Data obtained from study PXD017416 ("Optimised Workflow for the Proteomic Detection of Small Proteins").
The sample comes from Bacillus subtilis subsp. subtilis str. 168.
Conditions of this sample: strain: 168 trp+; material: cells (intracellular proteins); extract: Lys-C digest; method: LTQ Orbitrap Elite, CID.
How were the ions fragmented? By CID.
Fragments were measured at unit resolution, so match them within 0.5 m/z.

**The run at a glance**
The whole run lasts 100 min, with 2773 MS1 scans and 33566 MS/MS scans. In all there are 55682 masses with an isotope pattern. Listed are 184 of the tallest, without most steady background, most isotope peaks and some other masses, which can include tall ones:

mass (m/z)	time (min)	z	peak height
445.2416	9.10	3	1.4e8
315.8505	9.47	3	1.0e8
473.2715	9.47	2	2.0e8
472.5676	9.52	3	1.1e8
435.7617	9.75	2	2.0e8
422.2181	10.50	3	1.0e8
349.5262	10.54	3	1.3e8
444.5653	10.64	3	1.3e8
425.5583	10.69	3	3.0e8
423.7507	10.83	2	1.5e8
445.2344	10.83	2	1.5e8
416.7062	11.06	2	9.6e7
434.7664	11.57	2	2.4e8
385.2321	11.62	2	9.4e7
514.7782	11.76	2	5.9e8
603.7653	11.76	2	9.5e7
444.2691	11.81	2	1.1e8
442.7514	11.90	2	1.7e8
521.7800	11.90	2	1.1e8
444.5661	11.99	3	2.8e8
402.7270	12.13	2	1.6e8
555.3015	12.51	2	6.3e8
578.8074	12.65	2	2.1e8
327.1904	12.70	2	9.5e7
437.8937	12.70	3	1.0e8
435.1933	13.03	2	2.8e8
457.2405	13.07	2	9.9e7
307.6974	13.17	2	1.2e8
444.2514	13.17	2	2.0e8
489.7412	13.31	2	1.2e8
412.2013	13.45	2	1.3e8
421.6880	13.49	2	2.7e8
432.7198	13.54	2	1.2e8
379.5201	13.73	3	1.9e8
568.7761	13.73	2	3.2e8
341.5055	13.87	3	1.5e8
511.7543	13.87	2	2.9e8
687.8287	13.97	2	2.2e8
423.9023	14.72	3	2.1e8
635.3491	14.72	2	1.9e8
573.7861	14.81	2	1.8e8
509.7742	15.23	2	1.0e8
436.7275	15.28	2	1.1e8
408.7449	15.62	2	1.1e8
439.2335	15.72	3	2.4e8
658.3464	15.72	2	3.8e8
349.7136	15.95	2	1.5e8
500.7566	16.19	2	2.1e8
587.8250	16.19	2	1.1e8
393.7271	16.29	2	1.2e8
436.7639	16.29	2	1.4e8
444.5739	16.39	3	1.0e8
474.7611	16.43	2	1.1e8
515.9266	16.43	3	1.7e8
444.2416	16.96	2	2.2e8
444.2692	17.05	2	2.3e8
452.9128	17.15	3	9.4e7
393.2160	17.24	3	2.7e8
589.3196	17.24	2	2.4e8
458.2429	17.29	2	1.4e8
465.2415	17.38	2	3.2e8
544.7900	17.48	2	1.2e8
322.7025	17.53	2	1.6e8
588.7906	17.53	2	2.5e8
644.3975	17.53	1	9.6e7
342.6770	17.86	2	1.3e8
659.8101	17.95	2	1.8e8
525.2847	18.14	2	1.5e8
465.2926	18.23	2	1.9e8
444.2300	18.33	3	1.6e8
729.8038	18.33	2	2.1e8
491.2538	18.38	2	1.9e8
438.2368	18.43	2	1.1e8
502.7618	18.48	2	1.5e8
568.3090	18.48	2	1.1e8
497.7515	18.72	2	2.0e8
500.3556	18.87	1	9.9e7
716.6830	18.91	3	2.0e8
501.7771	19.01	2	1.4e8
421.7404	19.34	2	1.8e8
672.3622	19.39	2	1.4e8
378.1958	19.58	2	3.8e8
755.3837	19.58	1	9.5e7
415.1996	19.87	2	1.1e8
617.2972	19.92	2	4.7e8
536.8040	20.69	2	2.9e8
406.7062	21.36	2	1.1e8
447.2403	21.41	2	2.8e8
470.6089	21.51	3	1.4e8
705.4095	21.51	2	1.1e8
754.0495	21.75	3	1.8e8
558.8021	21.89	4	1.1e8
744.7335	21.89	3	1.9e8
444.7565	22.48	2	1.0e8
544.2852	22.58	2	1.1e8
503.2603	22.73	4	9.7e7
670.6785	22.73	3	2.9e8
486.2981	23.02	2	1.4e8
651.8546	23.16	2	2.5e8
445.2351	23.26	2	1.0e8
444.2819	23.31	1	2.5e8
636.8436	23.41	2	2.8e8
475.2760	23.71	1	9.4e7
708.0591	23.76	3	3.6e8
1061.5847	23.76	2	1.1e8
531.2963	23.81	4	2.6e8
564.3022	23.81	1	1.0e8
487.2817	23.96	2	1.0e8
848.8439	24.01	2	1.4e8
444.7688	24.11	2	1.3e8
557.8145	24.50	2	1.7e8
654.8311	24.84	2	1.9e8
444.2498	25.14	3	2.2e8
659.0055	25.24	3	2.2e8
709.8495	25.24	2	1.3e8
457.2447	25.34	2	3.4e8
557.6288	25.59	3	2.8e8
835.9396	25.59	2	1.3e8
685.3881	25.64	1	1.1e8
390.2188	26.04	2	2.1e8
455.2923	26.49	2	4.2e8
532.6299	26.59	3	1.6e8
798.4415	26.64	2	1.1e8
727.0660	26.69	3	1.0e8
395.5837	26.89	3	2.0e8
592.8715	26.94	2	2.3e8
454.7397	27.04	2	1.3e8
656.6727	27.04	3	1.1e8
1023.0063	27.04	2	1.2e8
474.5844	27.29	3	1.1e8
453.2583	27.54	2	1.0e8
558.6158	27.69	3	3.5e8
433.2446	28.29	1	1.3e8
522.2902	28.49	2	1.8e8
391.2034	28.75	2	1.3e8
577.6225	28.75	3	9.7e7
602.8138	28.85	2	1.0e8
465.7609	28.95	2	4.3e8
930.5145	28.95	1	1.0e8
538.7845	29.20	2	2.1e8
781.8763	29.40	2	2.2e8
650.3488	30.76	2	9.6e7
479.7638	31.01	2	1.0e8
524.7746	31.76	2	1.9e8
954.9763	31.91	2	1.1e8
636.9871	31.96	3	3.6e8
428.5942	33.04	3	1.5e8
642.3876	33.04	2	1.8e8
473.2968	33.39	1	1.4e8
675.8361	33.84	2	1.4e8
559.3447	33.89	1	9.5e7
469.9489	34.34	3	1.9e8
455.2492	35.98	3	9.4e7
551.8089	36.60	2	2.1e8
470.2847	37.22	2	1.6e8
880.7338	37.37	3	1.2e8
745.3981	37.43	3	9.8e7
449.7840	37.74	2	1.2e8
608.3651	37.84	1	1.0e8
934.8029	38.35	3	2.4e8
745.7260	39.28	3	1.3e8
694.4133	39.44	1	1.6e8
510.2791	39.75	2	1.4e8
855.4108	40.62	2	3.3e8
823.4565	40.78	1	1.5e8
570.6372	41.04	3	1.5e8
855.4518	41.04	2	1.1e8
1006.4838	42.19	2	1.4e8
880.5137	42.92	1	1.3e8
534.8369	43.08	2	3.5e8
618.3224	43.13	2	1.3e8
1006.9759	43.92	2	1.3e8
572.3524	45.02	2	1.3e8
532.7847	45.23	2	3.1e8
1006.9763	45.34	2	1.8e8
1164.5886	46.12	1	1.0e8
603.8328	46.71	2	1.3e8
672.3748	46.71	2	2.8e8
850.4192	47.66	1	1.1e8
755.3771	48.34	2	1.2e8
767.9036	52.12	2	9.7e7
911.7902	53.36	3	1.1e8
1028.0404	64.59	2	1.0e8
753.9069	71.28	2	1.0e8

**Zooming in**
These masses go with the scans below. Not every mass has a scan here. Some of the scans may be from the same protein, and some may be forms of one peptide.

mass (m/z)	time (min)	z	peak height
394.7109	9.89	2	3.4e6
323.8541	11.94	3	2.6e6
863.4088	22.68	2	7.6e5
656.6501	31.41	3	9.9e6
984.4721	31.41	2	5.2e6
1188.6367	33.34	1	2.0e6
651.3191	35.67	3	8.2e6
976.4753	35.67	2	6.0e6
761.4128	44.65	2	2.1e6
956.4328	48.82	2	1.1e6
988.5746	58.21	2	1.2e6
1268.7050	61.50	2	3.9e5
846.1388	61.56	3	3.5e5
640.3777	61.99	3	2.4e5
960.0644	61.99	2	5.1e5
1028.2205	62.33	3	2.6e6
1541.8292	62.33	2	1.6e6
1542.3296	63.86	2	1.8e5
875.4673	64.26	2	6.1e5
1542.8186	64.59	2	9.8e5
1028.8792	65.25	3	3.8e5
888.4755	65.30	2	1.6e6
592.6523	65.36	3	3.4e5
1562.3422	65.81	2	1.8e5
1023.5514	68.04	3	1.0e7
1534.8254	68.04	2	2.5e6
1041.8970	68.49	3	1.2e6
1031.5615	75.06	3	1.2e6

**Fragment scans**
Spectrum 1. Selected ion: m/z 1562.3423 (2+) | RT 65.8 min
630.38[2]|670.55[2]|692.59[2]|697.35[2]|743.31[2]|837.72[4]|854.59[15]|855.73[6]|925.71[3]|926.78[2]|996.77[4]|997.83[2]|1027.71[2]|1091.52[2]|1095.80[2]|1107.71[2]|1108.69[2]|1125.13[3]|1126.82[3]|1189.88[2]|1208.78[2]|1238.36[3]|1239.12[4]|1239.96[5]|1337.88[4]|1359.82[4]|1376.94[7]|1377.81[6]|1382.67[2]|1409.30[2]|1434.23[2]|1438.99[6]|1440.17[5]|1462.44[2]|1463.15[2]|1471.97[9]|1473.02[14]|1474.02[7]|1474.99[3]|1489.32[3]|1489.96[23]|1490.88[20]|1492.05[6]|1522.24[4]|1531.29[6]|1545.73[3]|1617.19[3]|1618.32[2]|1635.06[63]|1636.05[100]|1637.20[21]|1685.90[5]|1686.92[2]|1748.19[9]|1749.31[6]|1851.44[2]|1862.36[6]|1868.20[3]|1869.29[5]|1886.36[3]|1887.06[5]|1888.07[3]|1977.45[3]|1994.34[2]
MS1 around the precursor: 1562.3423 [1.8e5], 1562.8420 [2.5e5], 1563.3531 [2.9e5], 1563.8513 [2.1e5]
Best hit: no reliable match

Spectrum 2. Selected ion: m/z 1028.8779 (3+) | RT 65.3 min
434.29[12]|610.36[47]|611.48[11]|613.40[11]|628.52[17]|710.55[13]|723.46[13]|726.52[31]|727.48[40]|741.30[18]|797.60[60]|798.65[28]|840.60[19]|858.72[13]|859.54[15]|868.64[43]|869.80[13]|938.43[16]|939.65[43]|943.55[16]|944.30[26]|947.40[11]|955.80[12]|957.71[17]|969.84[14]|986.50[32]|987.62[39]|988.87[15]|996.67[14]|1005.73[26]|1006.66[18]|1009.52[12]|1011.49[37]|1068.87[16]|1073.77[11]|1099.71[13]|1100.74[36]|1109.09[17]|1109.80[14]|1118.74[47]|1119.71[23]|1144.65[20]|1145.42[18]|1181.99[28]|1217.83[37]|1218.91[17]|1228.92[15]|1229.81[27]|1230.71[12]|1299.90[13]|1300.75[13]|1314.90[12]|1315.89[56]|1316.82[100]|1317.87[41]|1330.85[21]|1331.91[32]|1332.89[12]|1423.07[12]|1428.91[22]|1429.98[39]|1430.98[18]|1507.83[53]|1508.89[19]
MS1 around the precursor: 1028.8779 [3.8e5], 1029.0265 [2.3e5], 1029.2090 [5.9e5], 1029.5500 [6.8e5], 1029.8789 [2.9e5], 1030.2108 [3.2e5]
Best hit: IGM[+15.9949]TQ[+0.9840]VFAEN[+0.9840]GDLIPVTVIEAAPNVVLQK
Match probability: 0.70
Competing matches: other [0.30]
Protein: Large ribosomal subunit protein uL3 (rplC, P42920), if the peptide is right
Fragment annotation: 741.30 y14^2, 797.60 y7, 798.65 y7 13C, 868.64 y8, 869.80 y8 13C, 939.65 y9, 943.55 b18-H2O^2, 988.87 y19^2, 1073.77 b20^2, 1109.09 b21^2, 1144.65 b22^2, 1299.90 b25^2, 1507.83 b14, 1508.89 b14 13C

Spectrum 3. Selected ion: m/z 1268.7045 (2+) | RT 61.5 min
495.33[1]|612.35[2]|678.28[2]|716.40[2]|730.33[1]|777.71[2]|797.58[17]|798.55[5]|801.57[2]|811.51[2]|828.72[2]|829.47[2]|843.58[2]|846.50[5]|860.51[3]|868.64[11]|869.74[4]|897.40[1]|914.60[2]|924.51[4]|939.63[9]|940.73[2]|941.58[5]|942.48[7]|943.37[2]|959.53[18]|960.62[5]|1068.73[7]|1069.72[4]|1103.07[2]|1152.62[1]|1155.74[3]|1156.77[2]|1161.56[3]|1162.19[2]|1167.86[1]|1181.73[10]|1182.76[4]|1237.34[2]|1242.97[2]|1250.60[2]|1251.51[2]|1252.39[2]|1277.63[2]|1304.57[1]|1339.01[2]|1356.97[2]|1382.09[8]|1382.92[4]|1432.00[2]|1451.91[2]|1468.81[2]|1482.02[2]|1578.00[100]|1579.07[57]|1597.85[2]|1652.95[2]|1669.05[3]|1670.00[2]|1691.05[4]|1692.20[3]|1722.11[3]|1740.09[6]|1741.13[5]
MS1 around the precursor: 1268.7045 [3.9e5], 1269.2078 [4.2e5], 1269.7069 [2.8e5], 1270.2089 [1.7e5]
Best hit: VFAENGDLIPVTVIEAAPNVVLQK
Match probability: 0.90
Protein: Large ribosomal subunit protein uL3 (rplC, P42920)
Fragment annotation: 716.40 b7-NH3, 797.58 y7, 798.55 y7 13C, 829.47 b8-NH3, 846.50 b8, 868.64 y8, 869.74 y8 13C, 939.63 y9, 940.73 y9 13C, 941.58 b9-H2O, 942.48 b9-NH3, 943.37 b9-NH3 13C, 959.53 b9, 960.62 b9 13C, 1068.73 y10, 1069.72 y10 13C, 1155.74 b11, 1156.77 b11 13C, 1181.73 y11, 1182.76 y11 13C, 1468.81 b14, 1578.00 y15, 1579.07 y15 13C, 1669.05 b16, 1670.00 b16 13C, 1691.05 y16, 1692.20 y16 13C, 1722.11 b17-H2O, 1740.09 b17, 1741.13 b17 13C

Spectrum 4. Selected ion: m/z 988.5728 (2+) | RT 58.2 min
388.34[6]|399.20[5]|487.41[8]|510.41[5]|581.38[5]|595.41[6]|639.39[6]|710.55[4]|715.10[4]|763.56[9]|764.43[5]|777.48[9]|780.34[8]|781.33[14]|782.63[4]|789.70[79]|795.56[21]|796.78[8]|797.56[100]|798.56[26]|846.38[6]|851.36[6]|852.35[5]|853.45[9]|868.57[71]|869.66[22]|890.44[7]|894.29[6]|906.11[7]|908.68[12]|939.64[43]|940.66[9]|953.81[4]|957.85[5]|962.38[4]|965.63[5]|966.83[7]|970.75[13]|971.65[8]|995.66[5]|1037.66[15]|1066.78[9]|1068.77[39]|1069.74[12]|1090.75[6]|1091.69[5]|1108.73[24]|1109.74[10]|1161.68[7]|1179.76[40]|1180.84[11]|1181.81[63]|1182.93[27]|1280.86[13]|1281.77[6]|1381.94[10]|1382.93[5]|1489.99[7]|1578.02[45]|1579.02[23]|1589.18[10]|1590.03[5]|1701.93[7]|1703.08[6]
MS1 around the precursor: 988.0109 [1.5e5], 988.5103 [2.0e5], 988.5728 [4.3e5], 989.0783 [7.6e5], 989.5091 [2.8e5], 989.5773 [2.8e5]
Against scan 3, this peptide measures about 560.26 Da lighter. Recurring here: scan 3's y7, y8, y9, y10, y11 and y15. Moved by the same mass: that scan's b9 to 399.20 (b4 here), b11 to 595.41 (b6 here), b14 to 908.68 (b9 here), b16 to 1108.73 (b11 here), b17 to 1179.76 (b12 here).
Best hit: GDLIPVTVIEAAPNVVLQK
Match probability: 0.99
Protein: Large ribosomal subunit protein uL3 (rplC, P42920)
Fragment annotation: 388.34 y3, 399.20 b4, 487.41 y4, 595.41 b6, 777.48 b8-H2O, 789.70 y15^2, 795.56 b8, 797.56 y7, 798.56 y7 13C, 868.57 y8, 869.66 y8 13C, 908.68 b9, 939.64 y9, 940.66 y9 13C, 1037.66 b10, 1068.77 y10, 1069.74 y10 13C, 1090.75 b11-H2O, 1091.69 b11-H2O 13C, 1108.73 b11, 1109.74 b11 13C, 1161.68 b12-H2O, 1179.76 b12, 1180.84 b12 13C, 1181.81 y11, 1182.93 y11 13C, 1280.86 y12, 1281.77 y12 13C, 1381.94 y13, 1382.93 y13 13C, 1489.99 b15, 1578.02 y15, 1579.02 y15 13C, 1589.18 b16, 1590.03 b16 13C, 1701.93 b17, 1703.08 b17 13C

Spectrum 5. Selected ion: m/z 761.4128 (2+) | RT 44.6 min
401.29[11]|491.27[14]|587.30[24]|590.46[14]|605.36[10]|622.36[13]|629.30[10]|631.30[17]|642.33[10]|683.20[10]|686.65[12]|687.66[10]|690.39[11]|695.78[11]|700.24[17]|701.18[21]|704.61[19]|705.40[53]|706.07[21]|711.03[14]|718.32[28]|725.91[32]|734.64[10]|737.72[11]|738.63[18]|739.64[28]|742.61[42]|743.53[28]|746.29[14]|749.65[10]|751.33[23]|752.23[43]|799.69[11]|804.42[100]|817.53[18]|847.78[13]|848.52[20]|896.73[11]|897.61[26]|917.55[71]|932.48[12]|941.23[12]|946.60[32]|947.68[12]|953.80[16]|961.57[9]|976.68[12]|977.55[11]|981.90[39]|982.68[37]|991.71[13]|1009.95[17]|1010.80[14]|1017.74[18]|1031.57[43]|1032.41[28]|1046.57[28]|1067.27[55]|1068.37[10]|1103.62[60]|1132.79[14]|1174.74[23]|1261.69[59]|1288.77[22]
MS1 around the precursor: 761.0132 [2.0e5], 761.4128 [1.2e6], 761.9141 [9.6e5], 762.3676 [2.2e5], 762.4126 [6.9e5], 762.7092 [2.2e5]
Best hit: IFSAGEIVDVTGVSK
Match probability: 0.99
Protein: Large ribosomal subunit protein uL3 (rplC, P42920)
Fragment annotation: 401.29 b4-H2O, 491.27 y5, 587.30 b6-H2O, 590.46 y6, 605.36 b6, 690.39 a7, 705.40 y7, 718.32 b7, 752.23 prec-H2O^2, 804.42 y8, 817.53 b8, 917.55 y9, 932.48 b9, 1031.57 b10, 1032.41 b10 13C, 1046.57 y10, 1103.62 y11, 1174.74 y12, 1261.69 y13, 1288.77 b13

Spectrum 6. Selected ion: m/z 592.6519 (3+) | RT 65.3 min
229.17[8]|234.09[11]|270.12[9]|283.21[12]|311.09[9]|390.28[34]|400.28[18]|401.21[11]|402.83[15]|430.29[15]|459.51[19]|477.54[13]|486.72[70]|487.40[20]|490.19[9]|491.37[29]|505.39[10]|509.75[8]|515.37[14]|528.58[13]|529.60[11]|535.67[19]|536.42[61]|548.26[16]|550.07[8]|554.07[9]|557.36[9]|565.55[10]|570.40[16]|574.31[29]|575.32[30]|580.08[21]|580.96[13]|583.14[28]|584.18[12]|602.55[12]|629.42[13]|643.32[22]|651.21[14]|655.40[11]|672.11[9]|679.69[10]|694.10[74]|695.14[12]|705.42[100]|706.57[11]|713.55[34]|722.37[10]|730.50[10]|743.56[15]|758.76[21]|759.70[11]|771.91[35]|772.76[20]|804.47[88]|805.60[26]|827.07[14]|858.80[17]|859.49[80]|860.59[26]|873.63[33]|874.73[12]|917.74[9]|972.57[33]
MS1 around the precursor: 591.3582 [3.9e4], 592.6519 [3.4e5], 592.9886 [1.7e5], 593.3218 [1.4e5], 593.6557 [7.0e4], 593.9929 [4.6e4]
Against scan 5, the neutral mass is about 254.12 Da heavier. Shared peaks include that scan's y5, y7 and y8. Moved by the same mass: scan 5's b6 to 859.49 (b8 here), b7 to 972.57 (b9 here).
Best hit: [+26.0157]-VEIFSAGEIVDVTGVSK
Match probability: 0.75
Competing matches: other [0.25]
Protein: Large ribosomal subunit protein uL3 (rplC, P42920), if the peptide is right
Fragment annotation: 234.09 y2, 390.28 y4, 402.83 y8^2, 430.29 b8^2, 459.51 y9^2, 486.72 b9^2, 491.37 y5, 515.37 b4, 536.42 b10^2, 643.32 b12^2, 655.40 b6-H2O, 694.10 b13^2, 705.42 y7, 706.57 y7 13C, 713.55 b14-H2O^2, 722.37 b14^2, 730.50 b7, 771.91 b15^2, 804.47 y8, 805.60 y8 13C, 859.49 b8, 860.59 b8 13C, 972.57 b9

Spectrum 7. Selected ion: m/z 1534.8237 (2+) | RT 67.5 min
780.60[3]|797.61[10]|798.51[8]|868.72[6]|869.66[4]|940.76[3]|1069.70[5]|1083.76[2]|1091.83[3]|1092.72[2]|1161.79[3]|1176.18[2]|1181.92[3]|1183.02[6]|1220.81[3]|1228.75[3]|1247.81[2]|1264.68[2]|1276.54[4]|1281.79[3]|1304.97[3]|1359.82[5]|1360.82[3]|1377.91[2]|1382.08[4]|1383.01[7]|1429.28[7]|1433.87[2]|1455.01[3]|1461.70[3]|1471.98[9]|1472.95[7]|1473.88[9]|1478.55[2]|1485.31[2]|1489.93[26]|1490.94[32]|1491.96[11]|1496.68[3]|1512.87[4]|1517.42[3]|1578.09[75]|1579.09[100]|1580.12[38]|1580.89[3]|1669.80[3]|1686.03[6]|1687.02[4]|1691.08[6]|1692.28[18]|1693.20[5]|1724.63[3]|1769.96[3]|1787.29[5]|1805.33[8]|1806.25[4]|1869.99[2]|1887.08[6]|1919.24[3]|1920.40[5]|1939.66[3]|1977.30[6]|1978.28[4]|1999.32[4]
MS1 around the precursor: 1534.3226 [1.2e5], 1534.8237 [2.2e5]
Best hit: IGMTQVFAEN[+0.9840]GDLIPVTVIEAAPN[+0.9840]VVLQK
Match probability: 0.40
Competing matches: IGMTQVFAEN[+0.9840]GDLIPVTVIEAAPNVVLQ[+0.9840]K [0.30]; IGMTQ[+0.9840]VFAENGDLIPVTVIEAAPN[+0.9840]VVLQK [0.10]; IGMTQ[+0.9840]VFAENGDLIPVTVIEAAPNVVLQ[+0.9840]K [0.05]
Protein: Large ribosomal subunit protein uL3 (rplC, P42920)
Fragment annotation under the best match: 780.60 y7-H2O, 940.76 y9, 1069.70 y10, 1183.02 y11, 1247.81 b12-NH3, 1264.68 b12, 1281.79 y12, 1359.82 b13-H2O, 1377.91 b13, 1383.01 y13, 1473.88 b14-NH3, 1478.55 y28^2, 1490.94 b14, 1491.96 b14 13C, 1579.09 y15, 1580.12 y15 13C, 1692.28 y16, 1693.20 y16 13C, 1769.96 b17-H2O, 1787.29 y17-H2O, 1805.33 y17, 1806.25 y17 13C, 1869.99 b18-NH3, 1887.08 b18, 1920.40 y18, 1977.30 y19, 1978.28 y19 13C

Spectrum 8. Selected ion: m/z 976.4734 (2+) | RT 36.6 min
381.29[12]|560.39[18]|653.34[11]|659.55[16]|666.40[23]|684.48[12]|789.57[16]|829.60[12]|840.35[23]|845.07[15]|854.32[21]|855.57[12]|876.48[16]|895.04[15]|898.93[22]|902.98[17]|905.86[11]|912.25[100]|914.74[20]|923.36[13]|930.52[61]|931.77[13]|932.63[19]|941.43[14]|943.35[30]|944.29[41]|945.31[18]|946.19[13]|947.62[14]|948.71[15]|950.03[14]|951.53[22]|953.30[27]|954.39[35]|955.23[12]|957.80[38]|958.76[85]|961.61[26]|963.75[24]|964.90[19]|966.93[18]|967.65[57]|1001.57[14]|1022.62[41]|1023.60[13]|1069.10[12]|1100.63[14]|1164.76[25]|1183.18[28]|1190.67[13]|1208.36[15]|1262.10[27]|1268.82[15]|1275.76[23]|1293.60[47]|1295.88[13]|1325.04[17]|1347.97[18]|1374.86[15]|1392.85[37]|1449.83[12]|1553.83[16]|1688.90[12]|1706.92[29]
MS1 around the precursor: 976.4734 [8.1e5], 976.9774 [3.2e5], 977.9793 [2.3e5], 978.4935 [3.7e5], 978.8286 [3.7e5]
Best hit: ELRGVEMDAYEVGQEVK
Match probability: 0.99
Protein: Large ribosomal subunit protein uL3 (rplC, P42920)
Fragment annotation: 381.29 b3-H2O, 560.39 y5, 659.55 y6, 666.40 b6-H2O, 684.48 b6, 789.57 b14^2, 912.25 y16^2, 930.52 b8, 951.53 y8, 967.65 prec-H2O^2, 1001.57 b9, 1022.62 y9, 1023.60 y9 13C, 1164.76 b10, 1268.82 y11, 1275.76 b11-H2O, 1293.60 b11, 1374.86 b12-H2O, 1392.85 b12, 1449.83 b13, 1553.83 y14, 1688.90 b15-H2O, 1706.92 b15

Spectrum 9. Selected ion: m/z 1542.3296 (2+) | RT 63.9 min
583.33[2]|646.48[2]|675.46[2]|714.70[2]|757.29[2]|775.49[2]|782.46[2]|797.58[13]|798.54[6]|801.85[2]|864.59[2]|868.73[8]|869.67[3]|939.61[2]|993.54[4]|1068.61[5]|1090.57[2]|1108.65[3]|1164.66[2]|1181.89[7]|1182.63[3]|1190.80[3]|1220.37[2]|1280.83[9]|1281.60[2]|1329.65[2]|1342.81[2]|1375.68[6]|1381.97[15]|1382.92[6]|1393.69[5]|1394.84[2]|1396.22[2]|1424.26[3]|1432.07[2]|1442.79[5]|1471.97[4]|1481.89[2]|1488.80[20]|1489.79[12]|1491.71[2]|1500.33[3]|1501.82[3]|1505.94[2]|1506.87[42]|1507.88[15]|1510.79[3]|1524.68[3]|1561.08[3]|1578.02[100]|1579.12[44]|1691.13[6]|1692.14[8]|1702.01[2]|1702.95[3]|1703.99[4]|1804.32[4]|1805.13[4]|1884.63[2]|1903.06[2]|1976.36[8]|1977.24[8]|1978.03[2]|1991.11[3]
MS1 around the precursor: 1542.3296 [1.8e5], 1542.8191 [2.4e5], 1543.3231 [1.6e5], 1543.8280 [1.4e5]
Against scan 3, this peptide measures about 547.25 Da heavier. The peaks in common include that scan's y7, y8, y10, y11, y15 and y16. Moved by the same mass: that scan's b8 to 1393.69 (b13 here), b9 to 1506.87 (b14 here), b11 to 1702.95 (b16 here).
Best hit: IGM[+15.9949]TQVFAEN[+0.9840]GDLIPVTVIEAAPNVVLQK
Match probability: 0.85
Competing matches: other [0.15]
Protein: Large ribosomal subunit protein uL3 (rplC, P42920)
Fragment annotation: 646.48 b6, 775.49 b7-H2O, 797.58 y7, 798.54 y7 13C, 864.59 b8, 868.73 y8, 869.67 y8 13C, 993.54 b9, 1068.61 y10, 1108.65 b10, 1181.89 y11, 1280.83 y12 or b12, 1375.68 b13-H2O, 1381.97 y13, 1382.92 y13 13C, 1393.69 b13, 1394.84 b13 13C, 1488.80 b14-H2O, 1506.87 b14, 1507.88 b14 13C, 1561.08 y15-NH3, 1578.02 y15, 1579.12 y15 13C, 1691.13 y16, 1692.14 y16 13C, 1702.95 b16, 1804.32 y17, 1805.13 y17 13C, 1903.06 b18, 1976.36 y19, 1977.24 y19 13C

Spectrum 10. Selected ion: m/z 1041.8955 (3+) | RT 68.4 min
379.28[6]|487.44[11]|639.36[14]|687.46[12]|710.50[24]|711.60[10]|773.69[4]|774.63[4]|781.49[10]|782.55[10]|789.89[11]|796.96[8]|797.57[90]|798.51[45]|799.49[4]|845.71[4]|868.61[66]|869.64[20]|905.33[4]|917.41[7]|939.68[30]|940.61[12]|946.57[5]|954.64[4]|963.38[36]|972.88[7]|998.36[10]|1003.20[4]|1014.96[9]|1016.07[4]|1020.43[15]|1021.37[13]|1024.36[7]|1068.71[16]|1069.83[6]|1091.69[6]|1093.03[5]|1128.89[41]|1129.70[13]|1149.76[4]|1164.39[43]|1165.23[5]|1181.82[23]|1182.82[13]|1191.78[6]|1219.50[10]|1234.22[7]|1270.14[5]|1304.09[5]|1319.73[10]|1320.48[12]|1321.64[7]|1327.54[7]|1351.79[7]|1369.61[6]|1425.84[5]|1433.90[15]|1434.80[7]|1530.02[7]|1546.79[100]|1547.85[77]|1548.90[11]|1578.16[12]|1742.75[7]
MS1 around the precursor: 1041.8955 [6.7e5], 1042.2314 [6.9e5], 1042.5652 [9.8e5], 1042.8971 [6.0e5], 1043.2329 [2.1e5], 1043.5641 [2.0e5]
Best hit: [+57.0215]-IGMTQVFAENGDLIPVTVIEAAPNVVLQK
Match probability: 0.20
Competing matches: IGM[+57.0215]TQVFAENGDLIPVTVIEAAPNVVLQK [0.10]; other [0.70]
Protein: Large ribosomal subunit protein uL3 (rplC, P42920), if the peptide is right
Fragment annotation under the best match: 487.44 y4, 687.46 b6, 789.89 y15^2, 797.57 y7, 798.51 y7 13C, 868.61 y8, 869.64 y8 13C, 939.68 y9, 940.61 y9 13C, 963.38 b18-H2O^2, 1068.71 y10, 1069.83 y10 13C, 1128.89 b21^2, 1164.39 b22^2, 1181.82 y11, 1182.82 y11 13C, 1219.50 y23^2, 1433.90 b13, 1434.80 b13 13C, 1546.79 b14, 1547.85 b14 13C, 1578.16 y15

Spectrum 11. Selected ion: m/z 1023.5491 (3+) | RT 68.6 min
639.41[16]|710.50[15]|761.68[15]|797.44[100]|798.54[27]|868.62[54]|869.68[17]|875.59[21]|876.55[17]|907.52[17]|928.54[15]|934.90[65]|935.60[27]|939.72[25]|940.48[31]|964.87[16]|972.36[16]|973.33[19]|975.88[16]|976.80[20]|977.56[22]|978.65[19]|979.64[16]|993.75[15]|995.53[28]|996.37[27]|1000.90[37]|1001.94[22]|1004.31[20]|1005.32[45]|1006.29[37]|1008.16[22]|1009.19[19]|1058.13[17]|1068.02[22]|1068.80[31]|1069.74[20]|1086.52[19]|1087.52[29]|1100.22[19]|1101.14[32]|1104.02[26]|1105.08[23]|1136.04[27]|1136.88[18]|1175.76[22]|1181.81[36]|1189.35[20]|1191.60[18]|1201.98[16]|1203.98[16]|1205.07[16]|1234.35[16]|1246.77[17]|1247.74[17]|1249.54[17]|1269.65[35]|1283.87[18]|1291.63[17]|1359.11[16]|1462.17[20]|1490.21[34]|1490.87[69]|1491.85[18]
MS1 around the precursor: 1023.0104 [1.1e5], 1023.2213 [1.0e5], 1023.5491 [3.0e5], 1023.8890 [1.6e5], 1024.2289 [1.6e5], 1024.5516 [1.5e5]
Best hit: IGMTQVFAEN[+0.9840]GDLIPVTVIEAAPNVVLQK at M+1
Match probability: 0.35
Competing matches: IGMTQ[+0.9840]VFAEN[+0.9840]GDLIPVTVIEAAPNVVLQK [0.20]; other [0.45]
Protein: Large ribosomal subunit protein uL3 (rplC, P42920), if the peptide is right
Fragment annotation under the best match: 797.44 y7, 798.54 y7 13C, 868.62 y8, 869.68 y8 13C, 939.72 y9, 977.56 b9, 1000.90 b19^2, 1068.80 y10, 1069.74 y10 13C, 1175.76 b23-H2O^2, 1181.81 y11, 1269.65 y24^2, 1490.87 b14, 1491.85 b14 13C

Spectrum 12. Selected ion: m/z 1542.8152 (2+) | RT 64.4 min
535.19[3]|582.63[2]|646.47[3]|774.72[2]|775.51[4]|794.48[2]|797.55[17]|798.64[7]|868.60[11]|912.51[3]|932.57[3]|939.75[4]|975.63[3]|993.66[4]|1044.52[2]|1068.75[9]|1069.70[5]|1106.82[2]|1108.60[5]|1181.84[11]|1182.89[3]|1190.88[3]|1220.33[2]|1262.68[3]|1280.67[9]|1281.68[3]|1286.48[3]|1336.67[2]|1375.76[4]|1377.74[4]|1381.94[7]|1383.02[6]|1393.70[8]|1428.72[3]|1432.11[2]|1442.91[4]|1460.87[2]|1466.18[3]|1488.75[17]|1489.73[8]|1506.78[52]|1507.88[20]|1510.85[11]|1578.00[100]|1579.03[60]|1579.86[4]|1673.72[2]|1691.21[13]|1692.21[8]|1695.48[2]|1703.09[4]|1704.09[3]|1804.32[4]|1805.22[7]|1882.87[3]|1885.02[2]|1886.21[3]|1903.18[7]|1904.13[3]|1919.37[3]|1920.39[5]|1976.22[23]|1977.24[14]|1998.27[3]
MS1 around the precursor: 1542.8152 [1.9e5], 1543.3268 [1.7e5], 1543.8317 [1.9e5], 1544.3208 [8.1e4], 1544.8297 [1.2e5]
Best hit: IGM[+15.9949]TQVFAEN[+0.9840]GDLIPVTVIEAAPNVVLQK at M+1
Match probability: 0.70
Competing matches: IGM[+15.9949]TQVFAEN[+0.9840]GDLIPVTVIEAAPN[+0.9840]VVLQK [0.10]; IGM[+15.9949]TQVFAEN[+0.9840]GDLIPVTVIEAAPNVVLQ[+0.9840]K [0.10]
Protein: Large ribosomal subunit protein uL3 (rplC, P42920)
Fragment annotation under the best match: 646.47 b6, 775.51 b7-H2O, 797.55 y7, 798.64 y7 13C, 868.60 y8, 939.75 y9, 975.63 b9-H2O, 993.66 b9, 1068.75 y10, 1069.70 y10 13C, 1108.60 b10, 1181.84 y11, 1182.89 y11 13C, 1262.68 b12-H2O, 1280.67 b12, 1281.68 b12 13C, 1375.76 b13-H2O, 1381.94 y13, 1383.02 y13 13C, 1393.70 b13, 1488.75 b14-H2O, 1506.78 b14, 1507.88 b14 13C, 1578.00 y15, 1579.03 y15 13C, 1691.21 y16, 1692.21 y16 13C, 1804.32 y17, 1885.02 b18-H2O, 1903.18 b18, 1904.13 b18 13C, 1976.22 y19, 1977.24 y19 13C

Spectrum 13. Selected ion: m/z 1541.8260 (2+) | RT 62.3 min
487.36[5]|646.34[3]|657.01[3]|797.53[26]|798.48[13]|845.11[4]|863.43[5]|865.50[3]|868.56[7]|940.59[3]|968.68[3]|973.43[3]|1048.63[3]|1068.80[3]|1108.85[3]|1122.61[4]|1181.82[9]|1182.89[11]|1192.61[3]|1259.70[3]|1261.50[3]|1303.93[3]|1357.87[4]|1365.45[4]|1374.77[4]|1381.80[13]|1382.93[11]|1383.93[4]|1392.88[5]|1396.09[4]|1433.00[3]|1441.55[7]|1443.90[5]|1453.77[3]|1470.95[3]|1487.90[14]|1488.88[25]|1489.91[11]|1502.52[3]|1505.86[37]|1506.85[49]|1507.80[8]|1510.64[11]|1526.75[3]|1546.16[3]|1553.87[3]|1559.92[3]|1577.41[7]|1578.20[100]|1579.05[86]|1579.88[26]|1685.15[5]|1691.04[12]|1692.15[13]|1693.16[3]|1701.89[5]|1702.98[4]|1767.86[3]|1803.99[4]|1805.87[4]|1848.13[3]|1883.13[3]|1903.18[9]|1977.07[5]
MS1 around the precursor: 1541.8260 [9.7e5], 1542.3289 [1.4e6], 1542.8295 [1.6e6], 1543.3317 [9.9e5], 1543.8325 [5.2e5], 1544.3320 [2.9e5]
Compared with scan 9, the neutral mass is about 1.01 Da lighter. Shared peaks include that scan's b6, y7, y8, y11, y13, y15, y16 and y17.
Best hit: IGM[+15.9949]TQVFAENGDLIPVTVIEAAPNVVLQK
Match probability: 0.90
Protein: Large ribosomal subunit protein uL3 (rplC, P42920)
Fragment annotation: 487.36 y4, 646.34 b6, 797.53 y7, 798.48 y7 13C, 868.56 y8, 1181.82 y11, 1261.50 b12-H2O, 1374.77 b13-H2O, 1381.80 y13, 1382.93 y13 13C, 1487.90 b14-H2O, 1488.88 b14-NH3, 1489.91 b14-NH3 13C, 1505.86 b14, 1559.92 y15-H2O, 1578.20 y15, 1579.05 y15 13C, 1691.04 y16, 1692.15 y16 13C, 1701.89 b16, 1702.98 b16 13C, 1803.99 y17

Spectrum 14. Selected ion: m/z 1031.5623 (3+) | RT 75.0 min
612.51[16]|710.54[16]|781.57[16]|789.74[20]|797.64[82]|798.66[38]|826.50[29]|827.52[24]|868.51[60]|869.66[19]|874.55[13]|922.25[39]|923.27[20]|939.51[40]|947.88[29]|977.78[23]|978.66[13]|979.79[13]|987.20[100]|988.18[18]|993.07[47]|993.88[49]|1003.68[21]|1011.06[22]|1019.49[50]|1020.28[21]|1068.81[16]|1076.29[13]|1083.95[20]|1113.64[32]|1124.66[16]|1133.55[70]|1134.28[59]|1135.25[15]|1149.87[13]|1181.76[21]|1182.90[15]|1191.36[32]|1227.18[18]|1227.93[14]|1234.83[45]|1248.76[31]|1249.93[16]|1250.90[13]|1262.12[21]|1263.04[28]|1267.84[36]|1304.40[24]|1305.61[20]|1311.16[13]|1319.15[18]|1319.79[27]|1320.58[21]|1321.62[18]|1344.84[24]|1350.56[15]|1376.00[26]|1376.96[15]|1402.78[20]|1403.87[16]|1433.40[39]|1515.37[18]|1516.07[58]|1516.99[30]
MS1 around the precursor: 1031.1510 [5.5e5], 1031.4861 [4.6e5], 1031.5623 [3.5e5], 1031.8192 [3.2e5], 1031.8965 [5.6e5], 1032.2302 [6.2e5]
Best hit: [+26.0157]-IGMTQVFAENGDLIPVTVIEAAPNVVLQK
Match probability: 0.35
Competing matches: other [0.65]
Protein: Large ribosomal subunit protein uL3 (rplC, P42920), if the peptide is right
Fragment annotation: 789.74 y15^2, 797.64 y7, 798.66 y7 13C, 868.51 y8, 869.66 y8 13C, 874.55 b8, 939.51 y9, 1003.68 b9, 1068.81 y10 or b20-H2O^2, 1181.76 y11, 1182.90 y11 13C, 1402.78 b13, 1403.87 b13 13C

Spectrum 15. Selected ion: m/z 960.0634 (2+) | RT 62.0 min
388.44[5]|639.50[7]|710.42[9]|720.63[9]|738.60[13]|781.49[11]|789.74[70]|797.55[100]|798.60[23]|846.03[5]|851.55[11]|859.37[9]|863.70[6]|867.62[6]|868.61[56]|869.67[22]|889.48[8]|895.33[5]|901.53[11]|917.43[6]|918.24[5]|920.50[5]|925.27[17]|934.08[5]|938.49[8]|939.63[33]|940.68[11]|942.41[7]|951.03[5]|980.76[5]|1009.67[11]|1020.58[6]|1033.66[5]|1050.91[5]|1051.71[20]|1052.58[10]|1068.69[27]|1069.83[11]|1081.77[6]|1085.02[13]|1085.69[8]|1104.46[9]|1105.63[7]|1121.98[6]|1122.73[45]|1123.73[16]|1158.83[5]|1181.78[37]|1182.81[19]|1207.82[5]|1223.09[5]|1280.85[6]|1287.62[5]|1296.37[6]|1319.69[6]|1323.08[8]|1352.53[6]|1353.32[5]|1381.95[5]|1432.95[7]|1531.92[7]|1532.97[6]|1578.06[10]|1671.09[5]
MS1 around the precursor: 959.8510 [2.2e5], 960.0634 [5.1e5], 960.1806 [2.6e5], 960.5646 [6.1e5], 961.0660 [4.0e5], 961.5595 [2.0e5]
Compared with scan 4, this peptide measures about 57.02 Da lighter. Recurring here: scan 4's y8, y9, y10, y11, y12, y13, y15 and y15^2. Shifted by that mass: scan 4's b8 to 738.60 (b7 here), b9 to 851.55 (b8 here), b10 to 980.76 (b9 here), b11 to 1051.71 (b10 here), b12 to 1122.73 (b11 here).
Best hit: DLIPVTVIEAAPNVVLQK
Match probability: 0.99
Protein: Large ribosomal subunit protein uL3 (rplC, P42920)
Fragment annotation: 388.44 y3, 639.50 b6, 710.42 a7, 720.63 b7-H2O, 738.60 b7, 789.74 y15^2, 797.55 y7, 798.60 y7 13C, 846.03 y16^2, 851.55 b8, 868.61 y8, 869.67 y8 13C, 939.63 y9, 940.68 y9 13C, 980.76 b9, 1033.66 b10-H2O, 1051.71 b10, 1052.58 b10 13C, 1068.69 y10, 1069.83 y10 13C, 1122.73 b11, 1123.73 b11 13C, 1181.78 y11, 1182.81 y11 13C, 1280.85 y12, 1381.95 y13, 1432.95 b14, 1531.92 b15, 1532.97 b15 13C, 1578.06 y15

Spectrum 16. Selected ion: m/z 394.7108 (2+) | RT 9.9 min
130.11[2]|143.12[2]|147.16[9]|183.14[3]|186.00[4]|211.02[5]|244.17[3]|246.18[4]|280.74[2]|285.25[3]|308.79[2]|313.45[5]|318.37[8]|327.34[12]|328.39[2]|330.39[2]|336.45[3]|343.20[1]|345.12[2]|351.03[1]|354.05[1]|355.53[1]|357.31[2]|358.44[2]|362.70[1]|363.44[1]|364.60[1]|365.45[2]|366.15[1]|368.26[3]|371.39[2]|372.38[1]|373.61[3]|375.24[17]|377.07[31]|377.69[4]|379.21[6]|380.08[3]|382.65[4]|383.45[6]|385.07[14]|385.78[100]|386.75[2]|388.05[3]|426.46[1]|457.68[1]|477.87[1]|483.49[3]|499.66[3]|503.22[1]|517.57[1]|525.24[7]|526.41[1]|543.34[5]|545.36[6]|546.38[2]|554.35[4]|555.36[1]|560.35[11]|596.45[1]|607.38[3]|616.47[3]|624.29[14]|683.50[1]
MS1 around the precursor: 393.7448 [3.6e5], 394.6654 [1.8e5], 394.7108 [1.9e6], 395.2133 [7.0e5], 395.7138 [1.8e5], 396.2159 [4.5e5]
Best hit: EVGQEVK
Match probability: 0.99
Protein: Large ribosomal subunit protein uL3 (rplC, P42920)
Fragment annotation: 147.16 y1, 246.18 y2, 375.24 y3, 385.78 prec-H2O^2, 525.24 b5-H2O, 526.41 b5-H2O 13C, 560.35 y5, 624.29 b6-H2O

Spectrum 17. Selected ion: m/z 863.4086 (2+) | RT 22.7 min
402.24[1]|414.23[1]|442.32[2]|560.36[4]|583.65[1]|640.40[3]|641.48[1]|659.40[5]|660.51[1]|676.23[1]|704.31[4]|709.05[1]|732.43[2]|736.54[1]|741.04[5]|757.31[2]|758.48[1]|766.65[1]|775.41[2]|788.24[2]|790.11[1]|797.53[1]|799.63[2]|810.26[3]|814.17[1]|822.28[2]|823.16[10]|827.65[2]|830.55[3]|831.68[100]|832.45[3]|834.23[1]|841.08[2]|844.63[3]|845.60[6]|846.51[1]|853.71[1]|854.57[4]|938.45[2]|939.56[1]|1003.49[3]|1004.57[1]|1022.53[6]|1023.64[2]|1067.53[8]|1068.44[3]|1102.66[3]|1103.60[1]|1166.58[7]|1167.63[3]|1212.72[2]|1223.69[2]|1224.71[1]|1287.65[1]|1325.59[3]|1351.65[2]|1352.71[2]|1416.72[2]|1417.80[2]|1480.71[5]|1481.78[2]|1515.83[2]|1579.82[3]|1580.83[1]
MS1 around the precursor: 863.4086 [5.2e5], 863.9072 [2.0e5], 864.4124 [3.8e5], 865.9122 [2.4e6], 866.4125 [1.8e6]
Compared with scan 8, this peptide measures about 226.13 Da lighter. The peaks in common include that scan's y5, y6 and y9. Moved by the same mass: scan 8's b8 to 704.31 (b6 here), b9 to 775.41 (b7 here), b10 to 938.45 (b8 here), b11 to 1067.53 (b9 here), b12 to 1166.58 (b10 here).
Best hit: RGVEM[+15.9949]DAYEVGQEVK
Match probability: 0.99
Protein: Large ribosomal subunit protein uL3 (rplC, P42920)
Fragment annotation: 442.32 b4, 560.36 y5, 659.40 y6, 660.51 y6 13C, 704.31 b6, 775.41 b7, 854.57 prec-H2O^2, 938.45 b8, 939.56 b8 13C, 1022.53 y9, 1023.64 y9 13C, 1067.53 b9, 1068.44 b9 13C, 1166.58 b10, 1167.63 b10 13C, 1351.65 b12, 1352.71 b12 13C, 1480.71 b13, 1481.78 b13 13C, 1579.82 b14, 1580.83 b14 13C

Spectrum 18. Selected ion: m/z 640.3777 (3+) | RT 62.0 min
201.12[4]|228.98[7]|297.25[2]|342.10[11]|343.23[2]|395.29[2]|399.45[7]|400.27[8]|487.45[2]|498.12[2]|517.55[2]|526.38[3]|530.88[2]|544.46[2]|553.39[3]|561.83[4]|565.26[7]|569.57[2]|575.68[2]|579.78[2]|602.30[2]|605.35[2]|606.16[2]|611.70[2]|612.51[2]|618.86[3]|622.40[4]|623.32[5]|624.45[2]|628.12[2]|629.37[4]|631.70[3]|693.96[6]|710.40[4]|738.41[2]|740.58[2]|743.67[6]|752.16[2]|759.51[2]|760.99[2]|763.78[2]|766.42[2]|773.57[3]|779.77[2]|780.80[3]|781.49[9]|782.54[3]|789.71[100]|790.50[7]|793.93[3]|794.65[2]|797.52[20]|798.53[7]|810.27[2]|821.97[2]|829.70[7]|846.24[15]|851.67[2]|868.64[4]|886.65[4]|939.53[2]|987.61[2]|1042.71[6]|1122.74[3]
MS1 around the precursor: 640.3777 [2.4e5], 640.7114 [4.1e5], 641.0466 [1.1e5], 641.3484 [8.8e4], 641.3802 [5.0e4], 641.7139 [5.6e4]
The same neutral mass as scan 15, at another charge and at about the same time. Shared peaks include scan 15's b11, y7, y8, y15^2 and y16^2.
Best hit: DLIPVTVIEAAPNVVLQK
Match probability: 0.99
Protein: Large ribosomal subunit protein uL3 (rplC, P42920)
Fragment annotation: 201.12 a2, 228.98 b2, 342.10 b3, 399.45 y7^2, 561.83 b11^2, 789.71 y15^2, 797.52 y7, 798.53 y7 13C, 846.24 y16^2, 868.64 y8, 1122.74 b11

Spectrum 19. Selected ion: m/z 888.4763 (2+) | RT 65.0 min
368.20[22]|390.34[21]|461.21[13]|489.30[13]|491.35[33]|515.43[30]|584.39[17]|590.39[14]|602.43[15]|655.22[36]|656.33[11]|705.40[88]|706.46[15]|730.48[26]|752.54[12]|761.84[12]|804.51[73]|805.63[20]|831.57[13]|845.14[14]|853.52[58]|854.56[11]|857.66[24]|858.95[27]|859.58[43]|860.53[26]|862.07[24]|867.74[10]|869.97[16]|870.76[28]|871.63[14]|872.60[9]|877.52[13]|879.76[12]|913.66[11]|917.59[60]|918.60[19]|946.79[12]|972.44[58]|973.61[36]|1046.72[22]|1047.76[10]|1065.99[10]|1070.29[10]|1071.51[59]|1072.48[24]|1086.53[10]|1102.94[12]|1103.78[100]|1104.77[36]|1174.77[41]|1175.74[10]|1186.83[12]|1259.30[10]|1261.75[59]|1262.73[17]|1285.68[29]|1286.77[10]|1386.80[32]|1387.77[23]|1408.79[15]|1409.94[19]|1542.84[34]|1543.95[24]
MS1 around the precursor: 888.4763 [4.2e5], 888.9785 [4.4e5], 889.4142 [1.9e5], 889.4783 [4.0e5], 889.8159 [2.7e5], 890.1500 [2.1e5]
Against scan 5, this peptide measures about 254.13 Da heavier. Shared peaks include that scan's y6, y7, y8, y9, y10, y11, y12 and y13. Shifted by that mass: that scan's b6 to 859.58 (b8 here), b7 to 972.44 (b9 here), b8 to 1071.51 (b10 here), b10 to 1285.68 (b12 here), b13 to 1542.84 (b15 here).
Best hit: [+26.0157]-VEIFSAGEIVDVTGVSK
Match probability: 0.90
Protein: Large ribosomal subunit protein uL3 (rplC, P42920)
Fragment annotation: 368.20 b3, 390.34 y4, 491.35 y5, 515.43 b4, 584.39 b5-H2O, 590.39 y6, 602.43 b5, 705.40 y7, 706.46 y7 13C, 730.48 b7, 804.51 y8, 805.63 y8 13C, 859.58 b8, 860.53 b8 13C, 879.76 prec-H2O^2, 917.59 y9, 918.60 y9 13C, 972.44 b9, 973.61 b9 13C, 1046.72 y10, 1047.76 y10 13C, 1071.51 b10, 1072.48 b10 13C, 1103.78 y11, 1104.77 y11 13C, 1174.77 y12, 1175.74 y12 13C, 1261.75 y13, 1262.73 y13 13C, 1285.68 b12, 1286.77 b12 13C, 1386.80 b13, 1387.77 b13 13C, 1408.79 y14, 1542.84 b15, 1543.95 b15 13C

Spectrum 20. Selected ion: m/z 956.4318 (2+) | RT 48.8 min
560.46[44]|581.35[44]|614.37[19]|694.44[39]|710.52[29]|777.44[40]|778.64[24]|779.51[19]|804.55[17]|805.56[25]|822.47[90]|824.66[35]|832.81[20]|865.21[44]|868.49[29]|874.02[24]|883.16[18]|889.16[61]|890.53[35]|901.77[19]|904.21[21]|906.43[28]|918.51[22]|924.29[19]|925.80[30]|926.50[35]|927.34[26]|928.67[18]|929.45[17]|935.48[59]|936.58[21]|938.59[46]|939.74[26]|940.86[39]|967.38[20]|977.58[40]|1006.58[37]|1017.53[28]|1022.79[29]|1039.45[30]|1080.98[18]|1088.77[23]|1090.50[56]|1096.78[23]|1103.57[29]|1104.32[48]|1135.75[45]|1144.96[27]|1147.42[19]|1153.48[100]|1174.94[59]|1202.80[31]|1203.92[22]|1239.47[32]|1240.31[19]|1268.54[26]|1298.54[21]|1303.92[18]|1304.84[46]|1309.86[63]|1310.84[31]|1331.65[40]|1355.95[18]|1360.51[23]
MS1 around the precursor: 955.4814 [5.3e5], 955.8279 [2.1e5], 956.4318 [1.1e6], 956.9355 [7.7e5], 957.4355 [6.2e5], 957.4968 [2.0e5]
Best hit: [+26.0157]-TAENDGYEAIQLGFDDK
Match probability: 0.80
Competing matches: other [0.20]
Protein: Large ribosomal subunit protein uL3 (rplC, P42920), if the peptide is right
Fragment annotation: 581.35 y5, 614.37 b6, 694.44 y6, 777.44 b7, 778.64 b7 13C, 822.47 y7, 906.43 b8, 918.51 y8-NH3, 935.48 y8, 936.58 y8 13C, 977.58 b9, 1006.58 y9, 1090.50 b10, 1135.75 y10, 1331.65 b12

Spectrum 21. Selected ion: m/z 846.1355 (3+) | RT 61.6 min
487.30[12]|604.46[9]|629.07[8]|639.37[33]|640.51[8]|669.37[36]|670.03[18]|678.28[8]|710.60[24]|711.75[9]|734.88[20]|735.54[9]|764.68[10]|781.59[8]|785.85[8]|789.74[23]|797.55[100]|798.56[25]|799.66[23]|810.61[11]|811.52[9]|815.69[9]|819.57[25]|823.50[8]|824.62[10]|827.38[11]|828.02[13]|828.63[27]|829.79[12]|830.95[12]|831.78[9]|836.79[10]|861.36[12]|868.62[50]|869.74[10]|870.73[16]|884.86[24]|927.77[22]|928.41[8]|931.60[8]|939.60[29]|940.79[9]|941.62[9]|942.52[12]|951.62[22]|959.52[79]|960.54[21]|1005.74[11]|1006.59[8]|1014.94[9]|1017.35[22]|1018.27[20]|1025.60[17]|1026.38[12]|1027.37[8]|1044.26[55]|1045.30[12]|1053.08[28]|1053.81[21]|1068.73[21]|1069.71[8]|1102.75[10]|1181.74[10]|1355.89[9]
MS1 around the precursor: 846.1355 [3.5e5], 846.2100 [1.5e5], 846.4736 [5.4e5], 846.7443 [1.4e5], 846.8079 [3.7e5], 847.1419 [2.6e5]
The same neutral mass as scan 3, at another charge and at about the same time. Recurring here: scan 3's b9, y7, y8, y9, y10 and y11.
Best hit: VFAENGDLIPVTVIEAAPNVVLQK
Match probability: 0.90
Protein: Large ribosomal subunit protein uL3 (rplC, P42920)
Fragment annotation: 487.30 y4, 629.07 b12^2, 669.37 b13-H2O^2, 734.88 b14^2, 789.74 y15^2, 797.55 y7, 798.56 y7 13C, 868.62 y8, 869.74 y8 13C, 870.73 b17^2, 931.60 a9, 939.60 y9, 940.79 y9 13C, 942.52 b9-NH3, 959.52 b9, 960.54 b9 13C, 1025.60 b20^2, 1068.73 y10, 1069.71 y10 13C, 1181.74 y11, 1355.89 b13

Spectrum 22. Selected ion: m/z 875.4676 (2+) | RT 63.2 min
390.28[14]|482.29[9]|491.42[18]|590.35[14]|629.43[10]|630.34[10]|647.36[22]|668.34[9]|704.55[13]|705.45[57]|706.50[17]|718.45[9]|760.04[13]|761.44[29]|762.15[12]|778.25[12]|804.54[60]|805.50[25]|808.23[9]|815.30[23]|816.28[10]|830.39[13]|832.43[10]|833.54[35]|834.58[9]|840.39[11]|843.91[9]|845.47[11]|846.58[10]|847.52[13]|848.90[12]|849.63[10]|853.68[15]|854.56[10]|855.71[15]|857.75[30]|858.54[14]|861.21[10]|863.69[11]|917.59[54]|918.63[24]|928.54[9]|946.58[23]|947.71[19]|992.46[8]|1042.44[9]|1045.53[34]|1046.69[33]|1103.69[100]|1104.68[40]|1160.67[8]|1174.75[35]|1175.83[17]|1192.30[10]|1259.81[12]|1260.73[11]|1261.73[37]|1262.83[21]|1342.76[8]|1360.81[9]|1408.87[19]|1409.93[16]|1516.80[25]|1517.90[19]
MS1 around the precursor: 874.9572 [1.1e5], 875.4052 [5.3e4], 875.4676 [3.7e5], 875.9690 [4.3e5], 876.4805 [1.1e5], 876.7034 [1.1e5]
Against scan 19, the neutral mass is about 26.02 Da lighter. The peaks in common include that scan's y7, y8, y9, y10, y11, y12, y13 and y14. Moved by the same mass: scan 19's b7 to 704.55, b8 to 833.54, b9 to 946.58, b10 to 1045.53, b12 to 1259.81.
Best hit: VEIFSAGEIVDVTGVSK
Match probability: 0.99
Protein: Large ribosomal subunit protein uL3 (rplC, P42920)
Fragment annotation: 390.28 y4, 491.42 y5, 590.35 y6, 629.43 b6-H2O, 647.36 b6, 704.55 b7, 705.45 y7, 706.50 y7 13C, 804.54 y8, 805.50 y8 13C, 833.54 b8, 834.58 b8 13C, 917.59 y9, 918.63 y9 13C, 928.54 b9-H2O, 946.58 b9, 1045.53 b10, 1046.69 y10, 1103.69 y11, 1104.68 y11 13C, 1160.67 b11, 1174.75 y12, 1175.83 y12 13C, 1259.81 b12, 1260.73 b12 13C, 1261.73 y13, 1262.83 y13 13C, 1342.76 b13-H2O, 1360.81 b13, 1408.87 y14, 1409.93 y14 13C, 1516.80 b15, 1517.90 b15 13C

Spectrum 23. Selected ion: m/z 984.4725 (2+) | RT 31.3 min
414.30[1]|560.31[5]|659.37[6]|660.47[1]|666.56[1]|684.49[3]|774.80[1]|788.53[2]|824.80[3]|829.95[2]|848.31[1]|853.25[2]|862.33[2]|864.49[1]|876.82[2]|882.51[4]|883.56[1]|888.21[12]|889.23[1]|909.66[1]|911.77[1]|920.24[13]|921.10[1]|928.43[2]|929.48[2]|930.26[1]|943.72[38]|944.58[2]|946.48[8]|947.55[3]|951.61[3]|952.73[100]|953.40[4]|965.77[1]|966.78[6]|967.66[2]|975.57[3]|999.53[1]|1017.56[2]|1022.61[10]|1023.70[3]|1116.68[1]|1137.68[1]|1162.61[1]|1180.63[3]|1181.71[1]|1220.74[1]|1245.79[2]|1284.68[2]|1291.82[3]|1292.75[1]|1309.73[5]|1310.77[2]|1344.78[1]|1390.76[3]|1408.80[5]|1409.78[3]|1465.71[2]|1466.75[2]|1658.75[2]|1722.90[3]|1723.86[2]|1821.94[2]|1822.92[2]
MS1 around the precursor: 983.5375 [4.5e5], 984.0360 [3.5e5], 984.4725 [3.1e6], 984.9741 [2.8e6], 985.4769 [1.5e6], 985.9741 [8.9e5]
Compared with scan 8, this peptide measures about 16.00 Da heavier. The peaks in common include that scan's b6, y5, y6, y8 and y9. Shifted by that mass: that scan's b8 to 946.48, b9 to 1017.56, b10 to 1180.63, b11 to 1309.73, b12 to 1408.80.
Best hit: ELRGVEM[+15.9949]DAYEVGQEVK
Match probability: 0.99
Protein: Large ribosomal subunit protein uL3 (rplC, P42920)
Fragment annotation: 560.31 y5, 659.37 y6, 660.47 y6 13C, 684.49 b6, 788.53 y7, 920.24 y16^2, 946.48 b8, 947.55 b8 13C, 951.61 y8, 975.57 prec-H2O^2, 999.53 b9-H2O, 1017.56 b9, 1022.61 y9, 1023.70 y9 13C, 1162.61 b10-H2O, 1180.63 b10, 1181.71 b10 13C, 1284.68 y11, 1309.73 b11, 1310.77 b11 13C, 1390.76 b12-H2O, 1408.80 b12, 1409.78 b12 13C, 1465.71 b13, 1466.75 b13 13C, 1722.90 b15, 1723.86 b15 13C

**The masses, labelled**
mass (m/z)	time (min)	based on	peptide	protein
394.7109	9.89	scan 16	EVGQEVK	rplC
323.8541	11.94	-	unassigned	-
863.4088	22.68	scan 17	RGVEM[+15.9949]DAYEVGQEVK	rplC
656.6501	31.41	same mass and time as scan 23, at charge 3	ELRGVEM[+15.9949]DAYEVGQEVK	rplC
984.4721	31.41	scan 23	ELRGVEM[+15.9949]DAYEVGQEVK	rplC
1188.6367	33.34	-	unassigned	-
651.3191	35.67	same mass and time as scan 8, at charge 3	ELRGVEMDAYEVGQEVK	rplC
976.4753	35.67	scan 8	ELRGVEMDAYEVGQEVK	rplC
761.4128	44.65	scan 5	IFSAGEIVDVTGVSK	rplC
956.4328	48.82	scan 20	[+26.0157]-TAENDGYEAIQLGFDDK (uncertain)	rplC, if the peptide is right
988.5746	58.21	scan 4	GDLIPVTVIEAAPNVVLQK	rplC
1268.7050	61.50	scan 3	VFAENGDLIPVTVIEAAPNVVLQK	rplC
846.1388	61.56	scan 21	VFAENGDLIPVTVIEAAPNVVLQK	rplC
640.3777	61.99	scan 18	DLIPVTVIEAAPNVVLQK	rplC
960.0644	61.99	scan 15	DLIPVTVIEAAPNVVLQK	rplC
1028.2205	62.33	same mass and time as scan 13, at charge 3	IGM[+15.9949]TQVFAENGDLIPVTVIEAAPNVVLQK	rplC
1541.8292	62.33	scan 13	IGM[+15.9949]TQVFAENGDLIPVTVIEAAPNVVLQK	rplC
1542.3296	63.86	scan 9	IGM[+15.9949]TQVFAEN[+0.9840]GDLIPVTVIEAAPNVVLQK	rplC
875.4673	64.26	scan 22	VEIFSAGEIVDVTGVSK	rplC
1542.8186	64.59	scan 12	IGM[+15.9949]TQVFAEN[+0.9840]GDLIPVTVIEAAPNVVLQK at M+1 (modification uncertain)	rplC
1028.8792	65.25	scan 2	IGM[+15.9949]TQ[+0.9840]VFAEN[+0.9840]GDLIPVTVIEAAPNVVLQK (uncertain)	rplC, if the peptide is right
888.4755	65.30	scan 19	[+26.0157]-VEIFSAGEIVDVTGVSK	rplC
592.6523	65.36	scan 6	[+26.0157]-VEIFSAGEIVDVTGVSK (uncertain)	rplC, if the peptide is right
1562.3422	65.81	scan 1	unassigned	-
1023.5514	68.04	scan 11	IGMTQVFAEN[+0.9840]GDLIPVTVIEAAPNVVLQK at M+1 (only a guess)	rplC, if the peptide is right
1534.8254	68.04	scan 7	IGMTQVFAEN[+0.9840]GDLIPVTVIEAAPN[+0.9840]VVLQK (site uncertain)	rplC
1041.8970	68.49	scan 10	[+57.0215]-IGMTQVFAENGDLIPVTVIEAAPNVVLQK (only a guess)	rplC, if the peptide is right
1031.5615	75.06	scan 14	[+26.0157]-IGMTQVFAENGDLIPVTVIEAAPNVVLQK (only a guess)	rplC, if the peptide is right

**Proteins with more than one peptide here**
- Scans 3, 4, 5, 7, 8, 9, 12, 13, 15, 16, 17, 18, 19, 21, 22 and 23: 9 peptides of Large ribosomal subunit protein uL3 (rplC, P42920). These scans cover residues 10-38 and 82-115 of its 209 residues. Scans 2, 6, 10, 11, 14 and 20 may belong here too.